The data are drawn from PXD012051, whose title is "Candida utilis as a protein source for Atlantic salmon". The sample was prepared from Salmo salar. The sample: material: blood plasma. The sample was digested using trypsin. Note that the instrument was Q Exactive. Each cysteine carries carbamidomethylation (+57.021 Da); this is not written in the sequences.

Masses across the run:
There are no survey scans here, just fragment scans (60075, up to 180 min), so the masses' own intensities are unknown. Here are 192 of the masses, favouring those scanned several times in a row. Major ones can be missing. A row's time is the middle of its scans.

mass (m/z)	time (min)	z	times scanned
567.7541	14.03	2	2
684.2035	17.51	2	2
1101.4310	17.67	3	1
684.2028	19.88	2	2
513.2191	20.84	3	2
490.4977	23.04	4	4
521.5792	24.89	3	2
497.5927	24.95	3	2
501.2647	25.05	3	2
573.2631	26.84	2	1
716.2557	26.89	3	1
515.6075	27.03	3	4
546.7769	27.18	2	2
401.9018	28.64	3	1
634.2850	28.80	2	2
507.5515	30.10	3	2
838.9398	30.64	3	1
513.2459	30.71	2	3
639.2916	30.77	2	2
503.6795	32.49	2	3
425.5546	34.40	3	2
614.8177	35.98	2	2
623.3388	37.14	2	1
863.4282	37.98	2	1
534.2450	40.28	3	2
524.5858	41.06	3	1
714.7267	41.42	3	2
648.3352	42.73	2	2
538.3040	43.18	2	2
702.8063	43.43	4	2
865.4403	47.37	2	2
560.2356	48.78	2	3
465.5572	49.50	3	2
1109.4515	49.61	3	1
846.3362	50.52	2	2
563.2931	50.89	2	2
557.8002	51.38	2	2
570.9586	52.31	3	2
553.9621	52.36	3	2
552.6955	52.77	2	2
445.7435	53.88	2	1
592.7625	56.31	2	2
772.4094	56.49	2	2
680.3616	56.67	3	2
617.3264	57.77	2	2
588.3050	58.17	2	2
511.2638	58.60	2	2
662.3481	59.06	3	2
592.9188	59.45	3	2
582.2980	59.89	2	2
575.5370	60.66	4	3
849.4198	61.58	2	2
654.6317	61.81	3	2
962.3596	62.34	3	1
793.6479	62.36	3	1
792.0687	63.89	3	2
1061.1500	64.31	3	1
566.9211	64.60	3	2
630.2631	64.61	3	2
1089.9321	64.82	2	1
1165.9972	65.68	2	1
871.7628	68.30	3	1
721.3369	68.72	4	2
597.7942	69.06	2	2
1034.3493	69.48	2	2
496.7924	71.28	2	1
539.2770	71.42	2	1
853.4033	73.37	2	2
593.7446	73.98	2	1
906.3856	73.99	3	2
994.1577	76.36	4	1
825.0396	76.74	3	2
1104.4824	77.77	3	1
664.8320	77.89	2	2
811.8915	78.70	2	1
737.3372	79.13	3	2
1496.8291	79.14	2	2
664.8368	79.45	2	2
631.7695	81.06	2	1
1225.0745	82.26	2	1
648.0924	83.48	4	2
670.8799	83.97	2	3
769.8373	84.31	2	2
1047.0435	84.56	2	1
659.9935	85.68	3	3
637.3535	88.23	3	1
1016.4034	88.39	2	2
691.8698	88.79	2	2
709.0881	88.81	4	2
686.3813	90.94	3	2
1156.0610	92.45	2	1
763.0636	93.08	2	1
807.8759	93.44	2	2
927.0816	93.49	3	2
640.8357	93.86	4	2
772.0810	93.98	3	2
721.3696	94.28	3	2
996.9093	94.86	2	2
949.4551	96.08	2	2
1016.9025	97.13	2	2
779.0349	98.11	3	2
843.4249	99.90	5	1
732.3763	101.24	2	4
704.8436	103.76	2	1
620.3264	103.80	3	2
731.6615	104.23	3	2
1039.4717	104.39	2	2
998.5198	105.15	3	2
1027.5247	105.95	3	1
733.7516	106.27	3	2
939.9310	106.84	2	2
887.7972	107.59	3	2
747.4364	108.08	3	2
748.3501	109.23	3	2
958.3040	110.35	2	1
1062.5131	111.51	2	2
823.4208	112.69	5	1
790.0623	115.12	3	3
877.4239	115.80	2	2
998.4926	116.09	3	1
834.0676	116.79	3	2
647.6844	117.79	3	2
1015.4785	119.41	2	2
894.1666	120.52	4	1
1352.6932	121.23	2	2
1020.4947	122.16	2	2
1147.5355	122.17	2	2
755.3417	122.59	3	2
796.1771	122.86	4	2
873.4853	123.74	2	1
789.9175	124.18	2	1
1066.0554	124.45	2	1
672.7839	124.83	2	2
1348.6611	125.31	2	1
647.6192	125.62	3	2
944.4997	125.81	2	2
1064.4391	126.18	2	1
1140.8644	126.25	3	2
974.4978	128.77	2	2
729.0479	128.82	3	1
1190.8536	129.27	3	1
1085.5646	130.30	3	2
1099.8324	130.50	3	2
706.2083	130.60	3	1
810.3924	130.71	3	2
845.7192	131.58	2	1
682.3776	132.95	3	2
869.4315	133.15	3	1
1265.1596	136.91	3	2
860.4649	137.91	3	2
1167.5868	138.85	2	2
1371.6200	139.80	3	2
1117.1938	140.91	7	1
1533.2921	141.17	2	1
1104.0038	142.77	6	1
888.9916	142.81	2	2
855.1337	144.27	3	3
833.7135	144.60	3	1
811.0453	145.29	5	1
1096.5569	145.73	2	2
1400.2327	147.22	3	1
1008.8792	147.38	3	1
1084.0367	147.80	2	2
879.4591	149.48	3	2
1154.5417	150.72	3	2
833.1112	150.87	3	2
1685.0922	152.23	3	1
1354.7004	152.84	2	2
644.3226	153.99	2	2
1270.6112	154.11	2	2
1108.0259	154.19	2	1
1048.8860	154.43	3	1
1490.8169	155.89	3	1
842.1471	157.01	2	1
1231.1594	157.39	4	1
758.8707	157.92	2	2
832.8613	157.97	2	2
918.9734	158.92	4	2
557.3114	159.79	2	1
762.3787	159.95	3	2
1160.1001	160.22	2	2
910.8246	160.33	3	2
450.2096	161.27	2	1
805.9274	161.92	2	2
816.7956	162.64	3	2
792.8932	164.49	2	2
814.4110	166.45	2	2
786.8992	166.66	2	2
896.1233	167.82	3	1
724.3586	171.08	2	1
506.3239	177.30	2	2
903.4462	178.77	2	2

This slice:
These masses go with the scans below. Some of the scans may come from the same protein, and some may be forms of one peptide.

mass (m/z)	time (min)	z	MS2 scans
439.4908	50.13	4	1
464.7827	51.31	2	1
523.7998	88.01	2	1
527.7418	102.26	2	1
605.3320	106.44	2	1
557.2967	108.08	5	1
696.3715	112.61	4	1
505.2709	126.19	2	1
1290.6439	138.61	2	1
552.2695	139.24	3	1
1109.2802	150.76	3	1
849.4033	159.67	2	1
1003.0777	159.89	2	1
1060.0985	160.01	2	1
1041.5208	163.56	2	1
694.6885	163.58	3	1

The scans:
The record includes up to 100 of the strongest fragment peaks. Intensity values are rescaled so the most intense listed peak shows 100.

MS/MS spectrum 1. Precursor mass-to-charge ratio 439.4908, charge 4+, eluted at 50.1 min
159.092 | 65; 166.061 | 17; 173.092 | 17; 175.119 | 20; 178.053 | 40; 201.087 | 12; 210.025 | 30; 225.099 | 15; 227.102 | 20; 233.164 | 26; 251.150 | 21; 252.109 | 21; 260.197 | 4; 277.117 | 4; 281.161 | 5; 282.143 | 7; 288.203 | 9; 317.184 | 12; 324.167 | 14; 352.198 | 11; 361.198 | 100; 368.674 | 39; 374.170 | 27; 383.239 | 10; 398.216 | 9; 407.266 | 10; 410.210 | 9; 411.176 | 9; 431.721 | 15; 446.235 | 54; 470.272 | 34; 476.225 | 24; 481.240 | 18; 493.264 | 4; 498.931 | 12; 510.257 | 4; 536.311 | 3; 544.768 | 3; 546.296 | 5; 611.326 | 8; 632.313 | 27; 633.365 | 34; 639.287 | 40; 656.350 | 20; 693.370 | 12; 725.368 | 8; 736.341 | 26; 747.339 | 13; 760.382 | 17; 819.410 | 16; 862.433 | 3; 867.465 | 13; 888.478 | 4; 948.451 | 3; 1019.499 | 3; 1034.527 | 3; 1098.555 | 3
Possible sequences:
#1 FLHNTFKPHPEFLK	90%
Assignments: y5 633.365, a2 233.164, b6 760.382, y7 867.465, y12(3+) 498.931, y5(2+) 317.184, y3 407.266, b3 398.216, y2 260.197, b8(2+) 493.264, b7 888.478, y4 536.311

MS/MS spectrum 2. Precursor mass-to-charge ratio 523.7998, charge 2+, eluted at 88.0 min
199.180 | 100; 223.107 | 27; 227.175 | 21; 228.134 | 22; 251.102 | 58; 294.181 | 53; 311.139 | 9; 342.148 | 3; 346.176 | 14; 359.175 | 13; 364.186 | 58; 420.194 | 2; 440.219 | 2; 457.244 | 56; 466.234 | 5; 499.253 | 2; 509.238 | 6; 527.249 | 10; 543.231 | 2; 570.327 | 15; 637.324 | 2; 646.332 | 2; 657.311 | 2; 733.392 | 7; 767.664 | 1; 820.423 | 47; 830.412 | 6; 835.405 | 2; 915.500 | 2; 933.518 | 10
Possible sequences:
#1 LLSYIYFK	99%
Assignments: a2 199.180, int LSY 364.186, int SY 251.102, y3 457.244, y2 294.181, y6 820.423, int SY-28 223.107, b2 227.175, y4 570.327, int LSY-18 346.176, int SYIY 527.249, int YF 311.139, y5 733.392, y7-18 915.500, y3-17 440.219

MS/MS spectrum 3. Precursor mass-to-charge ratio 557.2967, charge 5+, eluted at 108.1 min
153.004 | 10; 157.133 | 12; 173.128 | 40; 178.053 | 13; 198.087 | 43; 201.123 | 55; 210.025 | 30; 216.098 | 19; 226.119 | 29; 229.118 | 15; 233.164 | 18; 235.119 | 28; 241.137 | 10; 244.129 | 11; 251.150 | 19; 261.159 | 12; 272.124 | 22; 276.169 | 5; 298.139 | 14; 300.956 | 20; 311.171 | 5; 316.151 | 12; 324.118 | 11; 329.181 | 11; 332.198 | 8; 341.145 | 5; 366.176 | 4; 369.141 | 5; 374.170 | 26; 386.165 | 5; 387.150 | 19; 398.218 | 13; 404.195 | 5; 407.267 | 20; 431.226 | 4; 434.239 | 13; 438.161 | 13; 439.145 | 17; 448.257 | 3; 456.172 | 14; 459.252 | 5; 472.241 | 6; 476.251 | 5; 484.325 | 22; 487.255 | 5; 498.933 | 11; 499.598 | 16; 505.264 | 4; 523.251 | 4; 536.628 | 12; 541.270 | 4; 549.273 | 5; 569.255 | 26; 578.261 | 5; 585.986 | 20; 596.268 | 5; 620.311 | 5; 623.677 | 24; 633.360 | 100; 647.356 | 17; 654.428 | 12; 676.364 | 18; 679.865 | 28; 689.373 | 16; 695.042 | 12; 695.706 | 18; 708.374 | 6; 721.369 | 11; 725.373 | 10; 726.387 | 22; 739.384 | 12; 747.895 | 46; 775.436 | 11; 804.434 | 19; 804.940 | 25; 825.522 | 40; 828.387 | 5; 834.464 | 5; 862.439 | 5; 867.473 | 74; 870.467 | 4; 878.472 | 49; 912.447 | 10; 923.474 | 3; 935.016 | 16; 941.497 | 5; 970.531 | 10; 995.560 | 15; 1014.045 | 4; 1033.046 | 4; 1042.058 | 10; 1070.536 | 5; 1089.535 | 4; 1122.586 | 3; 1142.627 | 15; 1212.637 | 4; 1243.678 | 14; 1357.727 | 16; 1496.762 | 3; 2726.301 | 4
Possible sequences:
#1 N[+0.9840]GVDLSIGSALFLHNTFKPHPEFLK	20%
#2 NGVDLSIGSALFLHN[+0.9840]TFKPHPEFLK	20%
Localization is not certain.
Assignments (first sequence): y5 633.360, y7 867.473, y12(2+) 747.895, int GSA-18 198.087, b6-18 569.255, int PEF 374.170, y13(2+) 13C 804.940, b3 272.124, y3 407.267, int GSA 216.098, y13(2+) 804.434, b4 387.150, y11 1357.727, y8 995.560, y9 1142.627, y10 1243.678, int DLS-18 298.139, y7(2+) 434.239, int FLH 398.218, y12-17(2+) 739.384, y13(3+) 536.628, y18(3+) 695.042, int DLS 316.151, int IGSA 329.181, int PHPEFL 721.369, a3 244.129, y12(3+) 498.933, y18(2+) 1042.058, int ALF 332.198, int PEFL 487.255, b4-18 369.141, y18-18(2+) 1033.046

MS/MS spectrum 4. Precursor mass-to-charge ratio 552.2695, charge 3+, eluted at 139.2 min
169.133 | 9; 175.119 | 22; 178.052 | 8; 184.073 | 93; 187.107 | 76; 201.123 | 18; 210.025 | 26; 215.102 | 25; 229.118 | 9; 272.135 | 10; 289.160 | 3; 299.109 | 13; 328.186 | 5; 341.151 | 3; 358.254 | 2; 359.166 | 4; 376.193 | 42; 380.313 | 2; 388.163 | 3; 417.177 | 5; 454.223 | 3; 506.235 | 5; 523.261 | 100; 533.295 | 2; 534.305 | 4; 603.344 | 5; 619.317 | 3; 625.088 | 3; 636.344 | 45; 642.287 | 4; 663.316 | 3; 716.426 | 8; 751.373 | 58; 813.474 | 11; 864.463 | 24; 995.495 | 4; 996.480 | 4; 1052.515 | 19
Possible sequences:
#1 DVLSGMGMLDIFSNR	99%
Assignments: y4 523.261, a2 187.107, y6 751.373, y5 636.344, y3 376.193, b2 215.102, y7 864.463, y1 175.119, y9 1052.515, int LS 201.123, y2-17 272.135, int LD 229.118, y4-17 506.235, int GMLD 417.177, b3 328.186, y8 995.495, b7-18 642.287, y3-17 359.166, y2 289.160, y5-17 619.317

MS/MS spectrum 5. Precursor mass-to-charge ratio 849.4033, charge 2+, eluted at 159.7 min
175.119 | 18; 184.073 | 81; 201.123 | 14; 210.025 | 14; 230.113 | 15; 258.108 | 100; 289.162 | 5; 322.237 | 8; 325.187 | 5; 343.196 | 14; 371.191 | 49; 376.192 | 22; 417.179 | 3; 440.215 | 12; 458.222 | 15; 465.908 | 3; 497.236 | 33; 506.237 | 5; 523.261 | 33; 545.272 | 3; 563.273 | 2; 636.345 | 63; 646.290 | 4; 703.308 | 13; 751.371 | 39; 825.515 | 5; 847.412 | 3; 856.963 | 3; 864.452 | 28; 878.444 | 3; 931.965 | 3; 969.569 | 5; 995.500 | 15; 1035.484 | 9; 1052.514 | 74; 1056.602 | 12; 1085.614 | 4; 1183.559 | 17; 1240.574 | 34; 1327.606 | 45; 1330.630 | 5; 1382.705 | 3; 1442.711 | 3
Relative to scan 4, the neutral mass is about 43.01 Da heavier. Recurring here: scan 4's y2, y3, y4, y5, y6, y7, y8 and y9. Moved by the same mass: that scan's b2 to 258.108, b3 to 371.191.
Possible sequences:
#1 [+43.0058]-DVLSGMGMLDIFSNR	90%
Assignments: b2 258.108, y9 1052.514, y5 636.345, b3 371.191, y12 1327.606, y6 751.371, y11 1240.574, y4 523.261, b5-18 497.236, y7 864.452, y3 376.192, y1 175.119, y10 1183.559, a2 230.113, y8 995.500, b4 458.222, int LS 201.123, a3 343.196, b7 703.308, b4-18 440.215, y9-17 1035.484, y4-17 506.237, y2 289.162, b6 646.290, int GMLD 417.179

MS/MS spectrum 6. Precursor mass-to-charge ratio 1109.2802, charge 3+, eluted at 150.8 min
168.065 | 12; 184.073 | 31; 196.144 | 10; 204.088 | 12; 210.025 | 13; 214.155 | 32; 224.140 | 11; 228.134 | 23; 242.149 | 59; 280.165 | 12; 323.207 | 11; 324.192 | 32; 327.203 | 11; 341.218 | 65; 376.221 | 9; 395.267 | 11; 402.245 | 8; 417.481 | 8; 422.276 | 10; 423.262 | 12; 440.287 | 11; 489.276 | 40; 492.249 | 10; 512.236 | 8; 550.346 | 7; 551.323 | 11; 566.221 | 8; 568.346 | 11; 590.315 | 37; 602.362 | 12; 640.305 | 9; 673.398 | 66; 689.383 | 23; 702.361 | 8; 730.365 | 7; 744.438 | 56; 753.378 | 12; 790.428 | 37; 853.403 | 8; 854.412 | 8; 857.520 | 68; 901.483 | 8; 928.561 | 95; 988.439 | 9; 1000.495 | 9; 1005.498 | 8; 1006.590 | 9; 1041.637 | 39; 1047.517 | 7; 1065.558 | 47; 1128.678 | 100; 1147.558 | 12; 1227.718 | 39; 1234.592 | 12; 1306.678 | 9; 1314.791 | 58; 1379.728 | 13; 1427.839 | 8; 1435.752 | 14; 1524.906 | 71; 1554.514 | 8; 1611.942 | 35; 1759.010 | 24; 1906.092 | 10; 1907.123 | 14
Possible sequences:
#1 QLVVQPDNQGKNVFFSPLSVSLALAALSVGAR	99%
Assignments: y12 1128.678, y10 928.561, y16 1524.906, y9 857.520, y7 673.398, b3 341.218, b2 242.149, y14 1314.791, y8 744.438, y5 489.276, y11 1041.637, y13 1227.718, y17 1611.942, b3-17 324.192, a2 214.155, y18 1759.010, int VQ 228.134, y27(2+) 1379.728, b4-17 423.262, y6 602.362, b4 440.287, b3-18 323.207, b5 568.346, b5-17 551.323, b2-18 224.140, int VVQ 327.203, b4-18 422.276, y19 1906.092, int PDNQGK 640.305, y15 1427.839, b13-17(2+) 702.361, y4 402.245, b16(2+) 901.483, b9-17 1005.498, b5-18 550.346

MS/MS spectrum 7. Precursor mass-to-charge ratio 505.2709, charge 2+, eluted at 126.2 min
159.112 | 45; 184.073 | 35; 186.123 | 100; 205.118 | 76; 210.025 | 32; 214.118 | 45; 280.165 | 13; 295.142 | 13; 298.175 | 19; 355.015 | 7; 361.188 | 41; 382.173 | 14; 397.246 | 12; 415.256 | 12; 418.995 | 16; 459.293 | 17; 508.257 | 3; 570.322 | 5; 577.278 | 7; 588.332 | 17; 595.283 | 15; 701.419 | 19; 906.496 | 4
Possible sequences:
#1 NVFFSPLSV	99%
Assignments: a2 186.123, y2 205.118, b2 214.118, b3 361.188, int SPL 298.175, b5 595.283, int FFS 382.173, int SPL-18 280.165, int FF 295.142, y4 415.256, y4-18 397.246, b5-18 577.278, b4 508.257

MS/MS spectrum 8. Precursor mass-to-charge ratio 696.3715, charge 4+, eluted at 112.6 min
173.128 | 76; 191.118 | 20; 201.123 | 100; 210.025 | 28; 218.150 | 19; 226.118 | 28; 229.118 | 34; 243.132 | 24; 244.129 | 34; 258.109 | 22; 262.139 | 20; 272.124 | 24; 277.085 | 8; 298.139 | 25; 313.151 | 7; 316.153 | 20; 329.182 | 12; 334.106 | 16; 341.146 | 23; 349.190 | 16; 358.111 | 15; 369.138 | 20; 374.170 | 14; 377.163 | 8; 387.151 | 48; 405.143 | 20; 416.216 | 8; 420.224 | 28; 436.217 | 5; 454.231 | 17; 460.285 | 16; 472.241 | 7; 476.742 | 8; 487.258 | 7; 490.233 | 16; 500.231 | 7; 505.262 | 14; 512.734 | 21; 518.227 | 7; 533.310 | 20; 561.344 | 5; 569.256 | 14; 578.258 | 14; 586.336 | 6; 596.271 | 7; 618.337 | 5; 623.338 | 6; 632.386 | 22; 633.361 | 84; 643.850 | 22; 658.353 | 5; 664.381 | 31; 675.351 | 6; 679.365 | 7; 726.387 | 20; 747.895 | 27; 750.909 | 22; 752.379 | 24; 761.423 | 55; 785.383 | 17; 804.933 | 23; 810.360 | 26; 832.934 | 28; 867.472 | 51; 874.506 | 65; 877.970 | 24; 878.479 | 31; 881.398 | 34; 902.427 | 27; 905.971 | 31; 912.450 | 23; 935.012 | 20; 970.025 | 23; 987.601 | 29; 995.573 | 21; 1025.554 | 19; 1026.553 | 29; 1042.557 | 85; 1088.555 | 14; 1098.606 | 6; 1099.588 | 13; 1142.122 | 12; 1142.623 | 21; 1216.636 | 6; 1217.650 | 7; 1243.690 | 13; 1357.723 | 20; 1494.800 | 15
Possible sequences:
#1 N[+0.9840]GVDLSIGSALFLHNTFKPHPEFLK	95%
Assignments: y5 633.361, y7 867.472, b4 387.151, a3 244.129, y14(2+) 13C 878.479, y12(2+) 747.895, int DLS-18 298.139, y14(2+) 877.970, b3 272.124, y16(2+) 970.025, y9 1142.623, y8 995.573, y11 1357.723, b4-18 369.138, int DLS 316.153, y12 1494.800, b6-18 569.256, int PEF 374.170, y10 1243.690, y20(2+) 1142.122, int IGSA 329.182, a5 472.241, b5 500.231, y11(2+) 679.365, int PEFL 487.258, y19(2+) 1098.606, y15(3+) 623.338

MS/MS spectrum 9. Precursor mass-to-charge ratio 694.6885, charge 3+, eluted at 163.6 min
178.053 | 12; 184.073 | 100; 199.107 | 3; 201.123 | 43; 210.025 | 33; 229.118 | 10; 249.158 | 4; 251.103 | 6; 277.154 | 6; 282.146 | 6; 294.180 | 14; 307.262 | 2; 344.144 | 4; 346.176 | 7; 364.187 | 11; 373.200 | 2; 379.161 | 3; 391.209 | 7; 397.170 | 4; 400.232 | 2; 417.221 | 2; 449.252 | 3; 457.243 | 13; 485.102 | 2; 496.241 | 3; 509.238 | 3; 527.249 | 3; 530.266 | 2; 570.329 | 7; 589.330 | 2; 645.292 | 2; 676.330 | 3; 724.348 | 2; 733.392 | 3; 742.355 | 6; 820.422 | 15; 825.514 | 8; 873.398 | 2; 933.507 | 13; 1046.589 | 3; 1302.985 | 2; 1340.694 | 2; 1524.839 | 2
Relative to scan 2, this peptide measures about 1035.46 Da heavier. Recurring here: that scan's y2, y3, y4, y5 and y6.
Possible sequences:
#1 DLDPTTVMYLLSYIYFK	99%
Assignments: a2 201.123, y6 820.422, y2 294.180, y3 457.243, y7 933.507, int LSY 364.187, b2 229.118, y4 570.329, int LSY-18 346.176, y2-17 277.154, b7 742.355, b3 344.144, y5 733.392, int SYIY 527.249, y8 1046.589, b7-18 724.348, y10 1340.694, b8 873.398, int PTTVM 530.266

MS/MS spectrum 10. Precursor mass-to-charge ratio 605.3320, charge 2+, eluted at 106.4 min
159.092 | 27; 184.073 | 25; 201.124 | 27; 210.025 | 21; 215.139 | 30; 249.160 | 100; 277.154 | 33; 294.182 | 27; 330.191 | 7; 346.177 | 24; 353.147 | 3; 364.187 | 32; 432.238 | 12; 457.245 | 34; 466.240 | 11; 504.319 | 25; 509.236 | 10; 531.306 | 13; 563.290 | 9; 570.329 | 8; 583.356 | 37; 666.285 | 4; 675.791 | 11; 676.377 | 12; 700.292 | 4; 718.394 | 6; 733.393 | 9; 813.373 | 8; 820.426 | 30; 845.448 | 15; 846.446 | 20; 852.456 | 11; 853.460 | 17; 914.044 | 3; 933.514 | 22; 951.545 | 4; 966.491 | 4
Against scan 2, this peptide measures about 163.06 Da heavier. Shared peaks include scan 2's y2, y3, y4, y5 and y6.
Possible sequences:
#1 YLLSYIYFK	99%
Assignments: a2 249.160, y3 457.245, b2 277.154, int LSY 364.187, y6 820.426, y2 294.182, int LSY-18 346.177, y7 933.514, y5 733.393, y4 570.329

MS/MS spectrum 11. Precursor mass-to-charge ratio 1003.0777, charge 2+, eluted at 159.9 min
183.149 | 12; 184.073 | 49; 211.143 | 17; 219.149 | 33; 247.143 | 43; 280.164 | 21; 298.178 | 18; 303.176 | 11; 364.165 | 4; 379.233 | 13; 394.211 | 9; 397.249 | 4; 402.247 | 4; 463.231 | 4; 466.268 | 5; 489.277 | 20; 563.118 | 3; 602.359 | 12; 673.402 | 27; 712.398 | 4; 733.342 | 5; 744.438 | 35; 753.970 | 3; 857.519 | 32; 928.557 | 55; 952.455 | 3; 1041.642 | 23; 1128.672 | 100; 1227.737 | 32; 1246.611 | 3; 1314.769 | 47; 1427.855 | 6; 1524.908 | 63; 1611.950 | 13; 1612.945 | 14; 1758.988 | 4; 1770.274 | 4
Against scan 6, this peptide measures about 1320.68 Da lighter. Shared peaks include scan 6's y11, y12, y13, y14, y15, y16, y17 and y18.
Possible sequences:
#1 VFFSPLSVSLALAALSVGAR	99%
Assignments: y12 1128.672, y16 1524.908, y10 928.557, y14 1314.769, b2 247.143, y8 744.438, a2 219.149, y13 1227.737, y9 857.519, y7 673.402, y11 1041.642, int SPL-18 280.164, y5 489.277, int SPL 298.178, int PL 211.143, y17 13C 1612.945, y17 1611.950, int PL-28 183.149, y6 602.359, y3 303.176, b3 394.211, y15 1427.855, y18 1758.988, y4 402.247, b4-18 463.231

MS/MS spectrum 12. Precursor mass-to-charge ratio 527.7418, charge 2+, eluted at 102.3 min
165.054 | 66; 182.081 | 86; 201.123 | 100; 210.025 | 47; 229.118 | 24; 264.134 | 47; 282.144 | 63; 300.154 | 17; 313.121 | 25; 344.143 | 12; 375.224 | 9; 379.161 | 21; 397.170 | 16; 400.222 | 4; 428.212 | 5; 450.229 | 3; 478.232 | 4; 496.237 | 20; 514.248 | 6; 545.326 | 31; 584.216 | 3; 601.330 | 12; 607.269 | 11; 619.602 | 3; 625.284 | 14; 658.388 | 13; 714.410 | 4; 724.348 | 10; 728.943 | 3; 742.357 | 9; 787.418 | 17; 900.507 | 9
Against scan 9, the neutral mass is about 1027.57 Da lighter. Shared peaks include that scan's b2, b3 and b7. Shifted by that mass: that scan's y10 to 313.121 (y2 here).
Possible sequences:
#1 DLDPTTVMY	98%
Assignments: a2 201.123, y1 182.081, int PTT-18 282.144, y2 313.121, b2 229.118, int PTT 300.154, b6-18 625.284, b3 344.143, b7-18 724.348, b7 742.357

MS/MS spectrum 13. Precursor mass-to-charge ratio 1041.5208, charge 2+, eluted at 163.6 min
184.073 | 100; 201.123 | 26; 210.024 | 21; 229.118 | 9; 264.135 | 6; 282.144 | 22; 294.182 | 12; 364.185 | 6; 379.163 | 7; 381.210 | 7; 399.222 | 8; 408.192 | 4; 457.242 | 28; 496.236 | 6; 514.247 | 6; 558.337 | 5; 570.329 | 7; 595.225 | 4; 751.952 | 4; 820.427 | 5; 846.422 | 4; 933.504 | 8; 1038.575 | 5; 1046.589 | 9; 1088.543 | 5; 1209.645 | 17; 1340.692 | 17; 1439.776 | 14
Same neutral mass as scan 9, in a different charge state and at about the same time. The peaks in common include that scan's b2, y2, y3, y4, y6, y7, y8 and y10.
Possible sequences:
#1 DLDPTTVMYLLSYIYFK	90%
Assignments: y3 457.242, a2 201.123, y10 1340.692, y9 1209.645, y11 1439.776, y2 294.182, b2 229.118, y8 1046.589, int PTTV 399.222, y7 933.504, y4 570.329, int LSY 364.185, y6 820.427, int MYL 408.192

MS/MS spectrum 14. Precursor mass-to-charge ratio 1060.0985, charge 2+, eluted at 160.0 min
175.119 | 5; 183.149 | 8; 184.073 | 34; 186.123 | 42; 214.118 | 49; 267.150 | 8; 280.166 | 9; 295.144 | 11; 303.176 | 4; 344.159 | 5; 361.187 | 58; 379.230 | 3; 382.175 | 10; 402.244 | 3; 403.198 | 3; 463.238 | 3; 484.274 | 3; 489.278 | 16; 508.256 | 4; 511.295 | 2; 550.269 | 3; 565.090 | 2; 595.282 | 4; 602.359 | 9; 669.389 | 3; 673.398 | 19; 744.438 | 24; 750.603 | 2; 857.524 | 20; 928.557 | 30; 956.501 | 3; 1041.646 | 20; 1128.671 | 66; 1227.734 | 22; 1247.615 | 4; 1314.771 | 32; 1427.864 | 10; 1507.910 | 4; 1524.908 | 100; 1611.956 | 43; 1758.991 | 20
Relative to scan 11, the neutral mass is about 114.04 Da heavier. Recurring here: scan 11's y11, y12, y13, y14, y15, y16, y17 and y18. Shifted by that mass: scan 11's b2 to 361.187 (b3 here), b3 to 508.256 (b4 here).
Possible sequences:
#1 NVFFSPLSVSLALAALSVGAR	99%
Assignments: y16 1524.908, y12 1128.671, b3 361.187, b2 214.118, y17 1611.956, a2 186.123, y14 1314.771, y10 928.557, y8 744.438, y13 1227.734, y9 857.524, y18 1758.991, y11 1041.646, y7 673.398, y5 489.278, int FF 295.144, y15 1427.864, int FFS 382.175, y6 602.359, int FF-28 267.150, y1 175.119, b3-17 344.159, b5 595.282, y3 303.176, b4 508.256, y16-17 1507.910, int PLSVS 484.274, y4 402.244

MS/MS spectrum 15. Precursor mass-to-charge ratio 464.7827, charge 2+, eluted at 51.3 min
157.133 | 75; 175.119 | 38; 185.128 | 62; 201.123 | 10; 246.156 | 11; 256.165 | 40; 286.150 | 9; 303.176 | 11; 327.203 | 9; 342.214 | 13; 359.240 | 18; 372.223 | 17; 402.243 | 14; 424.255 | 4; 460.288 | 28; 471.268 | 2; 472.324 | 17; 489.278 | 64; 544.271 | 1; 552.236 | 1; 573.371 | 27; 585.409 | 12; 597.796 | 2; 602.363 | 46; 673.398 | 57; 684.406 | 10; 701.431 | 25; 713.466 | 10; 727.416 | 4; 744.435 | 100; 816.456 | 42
Compared with scan 11, this peptide measures about 1076.59 Da lighter. The peaks in common include that scan's y3, y4, y5, y6, y7 and y8.
Possible sequences:
#1 ALAALSVGAR	99%
Assignments: y8 744.435, a2 157.133, y5 489.278, b2 185.128, y7 673.398, y6 602.363, b3 256.165, y1 175.119, y4 402.243, y2 246.156, y3 303.176, int LS 201.123, y3-17 286.150, b4 327.203, y8-17 727.416, y5-18 471.268

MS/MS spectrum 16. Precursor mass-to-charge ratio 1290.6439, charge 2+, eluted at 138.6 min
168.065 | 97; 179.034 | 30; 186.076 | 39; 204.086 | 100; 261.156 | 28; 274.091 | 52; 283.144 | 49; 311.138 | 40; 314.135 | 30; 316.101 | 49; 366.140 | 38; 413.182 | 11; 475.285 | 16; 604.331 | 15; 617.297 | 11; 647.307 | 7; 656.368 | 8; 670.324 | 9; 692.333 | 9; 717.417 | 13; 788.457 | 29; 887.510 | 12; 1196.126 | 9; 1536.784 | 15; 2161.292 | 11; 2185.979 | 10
Possible sequences:
#1 FYLSEGFTVDFTNTAVAIETINK	90%
Assignments: a2 283.144, b2 311.138, y7 788.457, y2 261.156, y4 475.285, y14 1536.784, y5 604.331, y6 717.417, y8 887.510

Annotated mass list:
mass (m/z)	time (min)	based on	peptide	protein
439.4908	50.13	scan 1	FLHNTFKPHPEFLK	Thyroxine-binding globulin (A0A1S3NL72)
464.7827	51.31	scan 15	ALAALSVGAR	Thyroxine-binding globulin (A0A1S3NL72)
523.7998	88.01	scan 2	LLSYIYFK	Thyroxine-binding globulin (A0A1S3NL72)
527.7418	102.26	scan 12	DLDPTTVMY	Thyroxine-binding globulin (A0A1S3NL72)
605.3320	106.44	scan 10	YLLSYIYFK	Thyroxine-binding globulin (A0A1S3NL72)
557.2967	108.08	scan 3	N[+0.9840]GVDLSIGSALFLHNTFKPHPEFLK (only a guess)	Thyroxine-binding globulin (A0A1S3NL72), if the peptide is right
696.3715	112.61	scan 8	N[+0.9840]GVDLSIGSALFLHNTFKPHPEFLK	Thyroxine-binding globulin (A0A1S3NL72)
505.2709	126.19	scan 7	NVFFSPLSV	Thyroxine-binding globulin (A0A1S3NL72)
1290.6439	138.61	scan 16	FYLSEGFTVDFTNTAVAIETINK	Thyroxine-binding globulin (A0A1S3NL72)
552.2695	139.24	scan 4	DVLSGMGMLDIFSNR	Thyroxine-binding globulin (A0A1S3NL72)
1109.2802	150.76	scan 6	QLVVQPDNQGKNVFFSPLSVSLALAALSVGAR	Thyroxine-binding globulin (A0A1S3NL72)
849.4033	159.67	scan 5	[+43.0058]-DVLSGMGMLDIFSNR	Thyroxine-binding globulin (A0A1S3NL72)
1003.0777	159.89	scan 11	VFFSPLSVSLALAALSVGAR	Thyroxine-binding globulin (A0A1S3NL72)
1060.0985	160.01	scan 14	NVFFSPLSVSLALAALSVGAR	Thyroxine-binding globulin (A0A1S3NL72)
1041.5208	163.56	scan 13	DLDPTTVMYLLSYIYFK	Thyroxine-binding globulin (A0A1S3NL72)
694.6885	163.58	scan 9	DLDPTTVMYLLSYIYFK	Thyroxine-binding globulin (A0A1S3NL72)

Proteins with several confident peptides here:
- Scans 1, 2, 4, 5, 6, 7, 8, 9, 10, 11, 12, 13, 14, 15 and 16: 13 peptides of Thyroxine-binding globulin (LOC106580072, A0A1S3NL72). These scans cover residues 82-113, 151-175, 180-202, 218-234 and 343-357 of its 438 residues. Scan 3 may belong here too.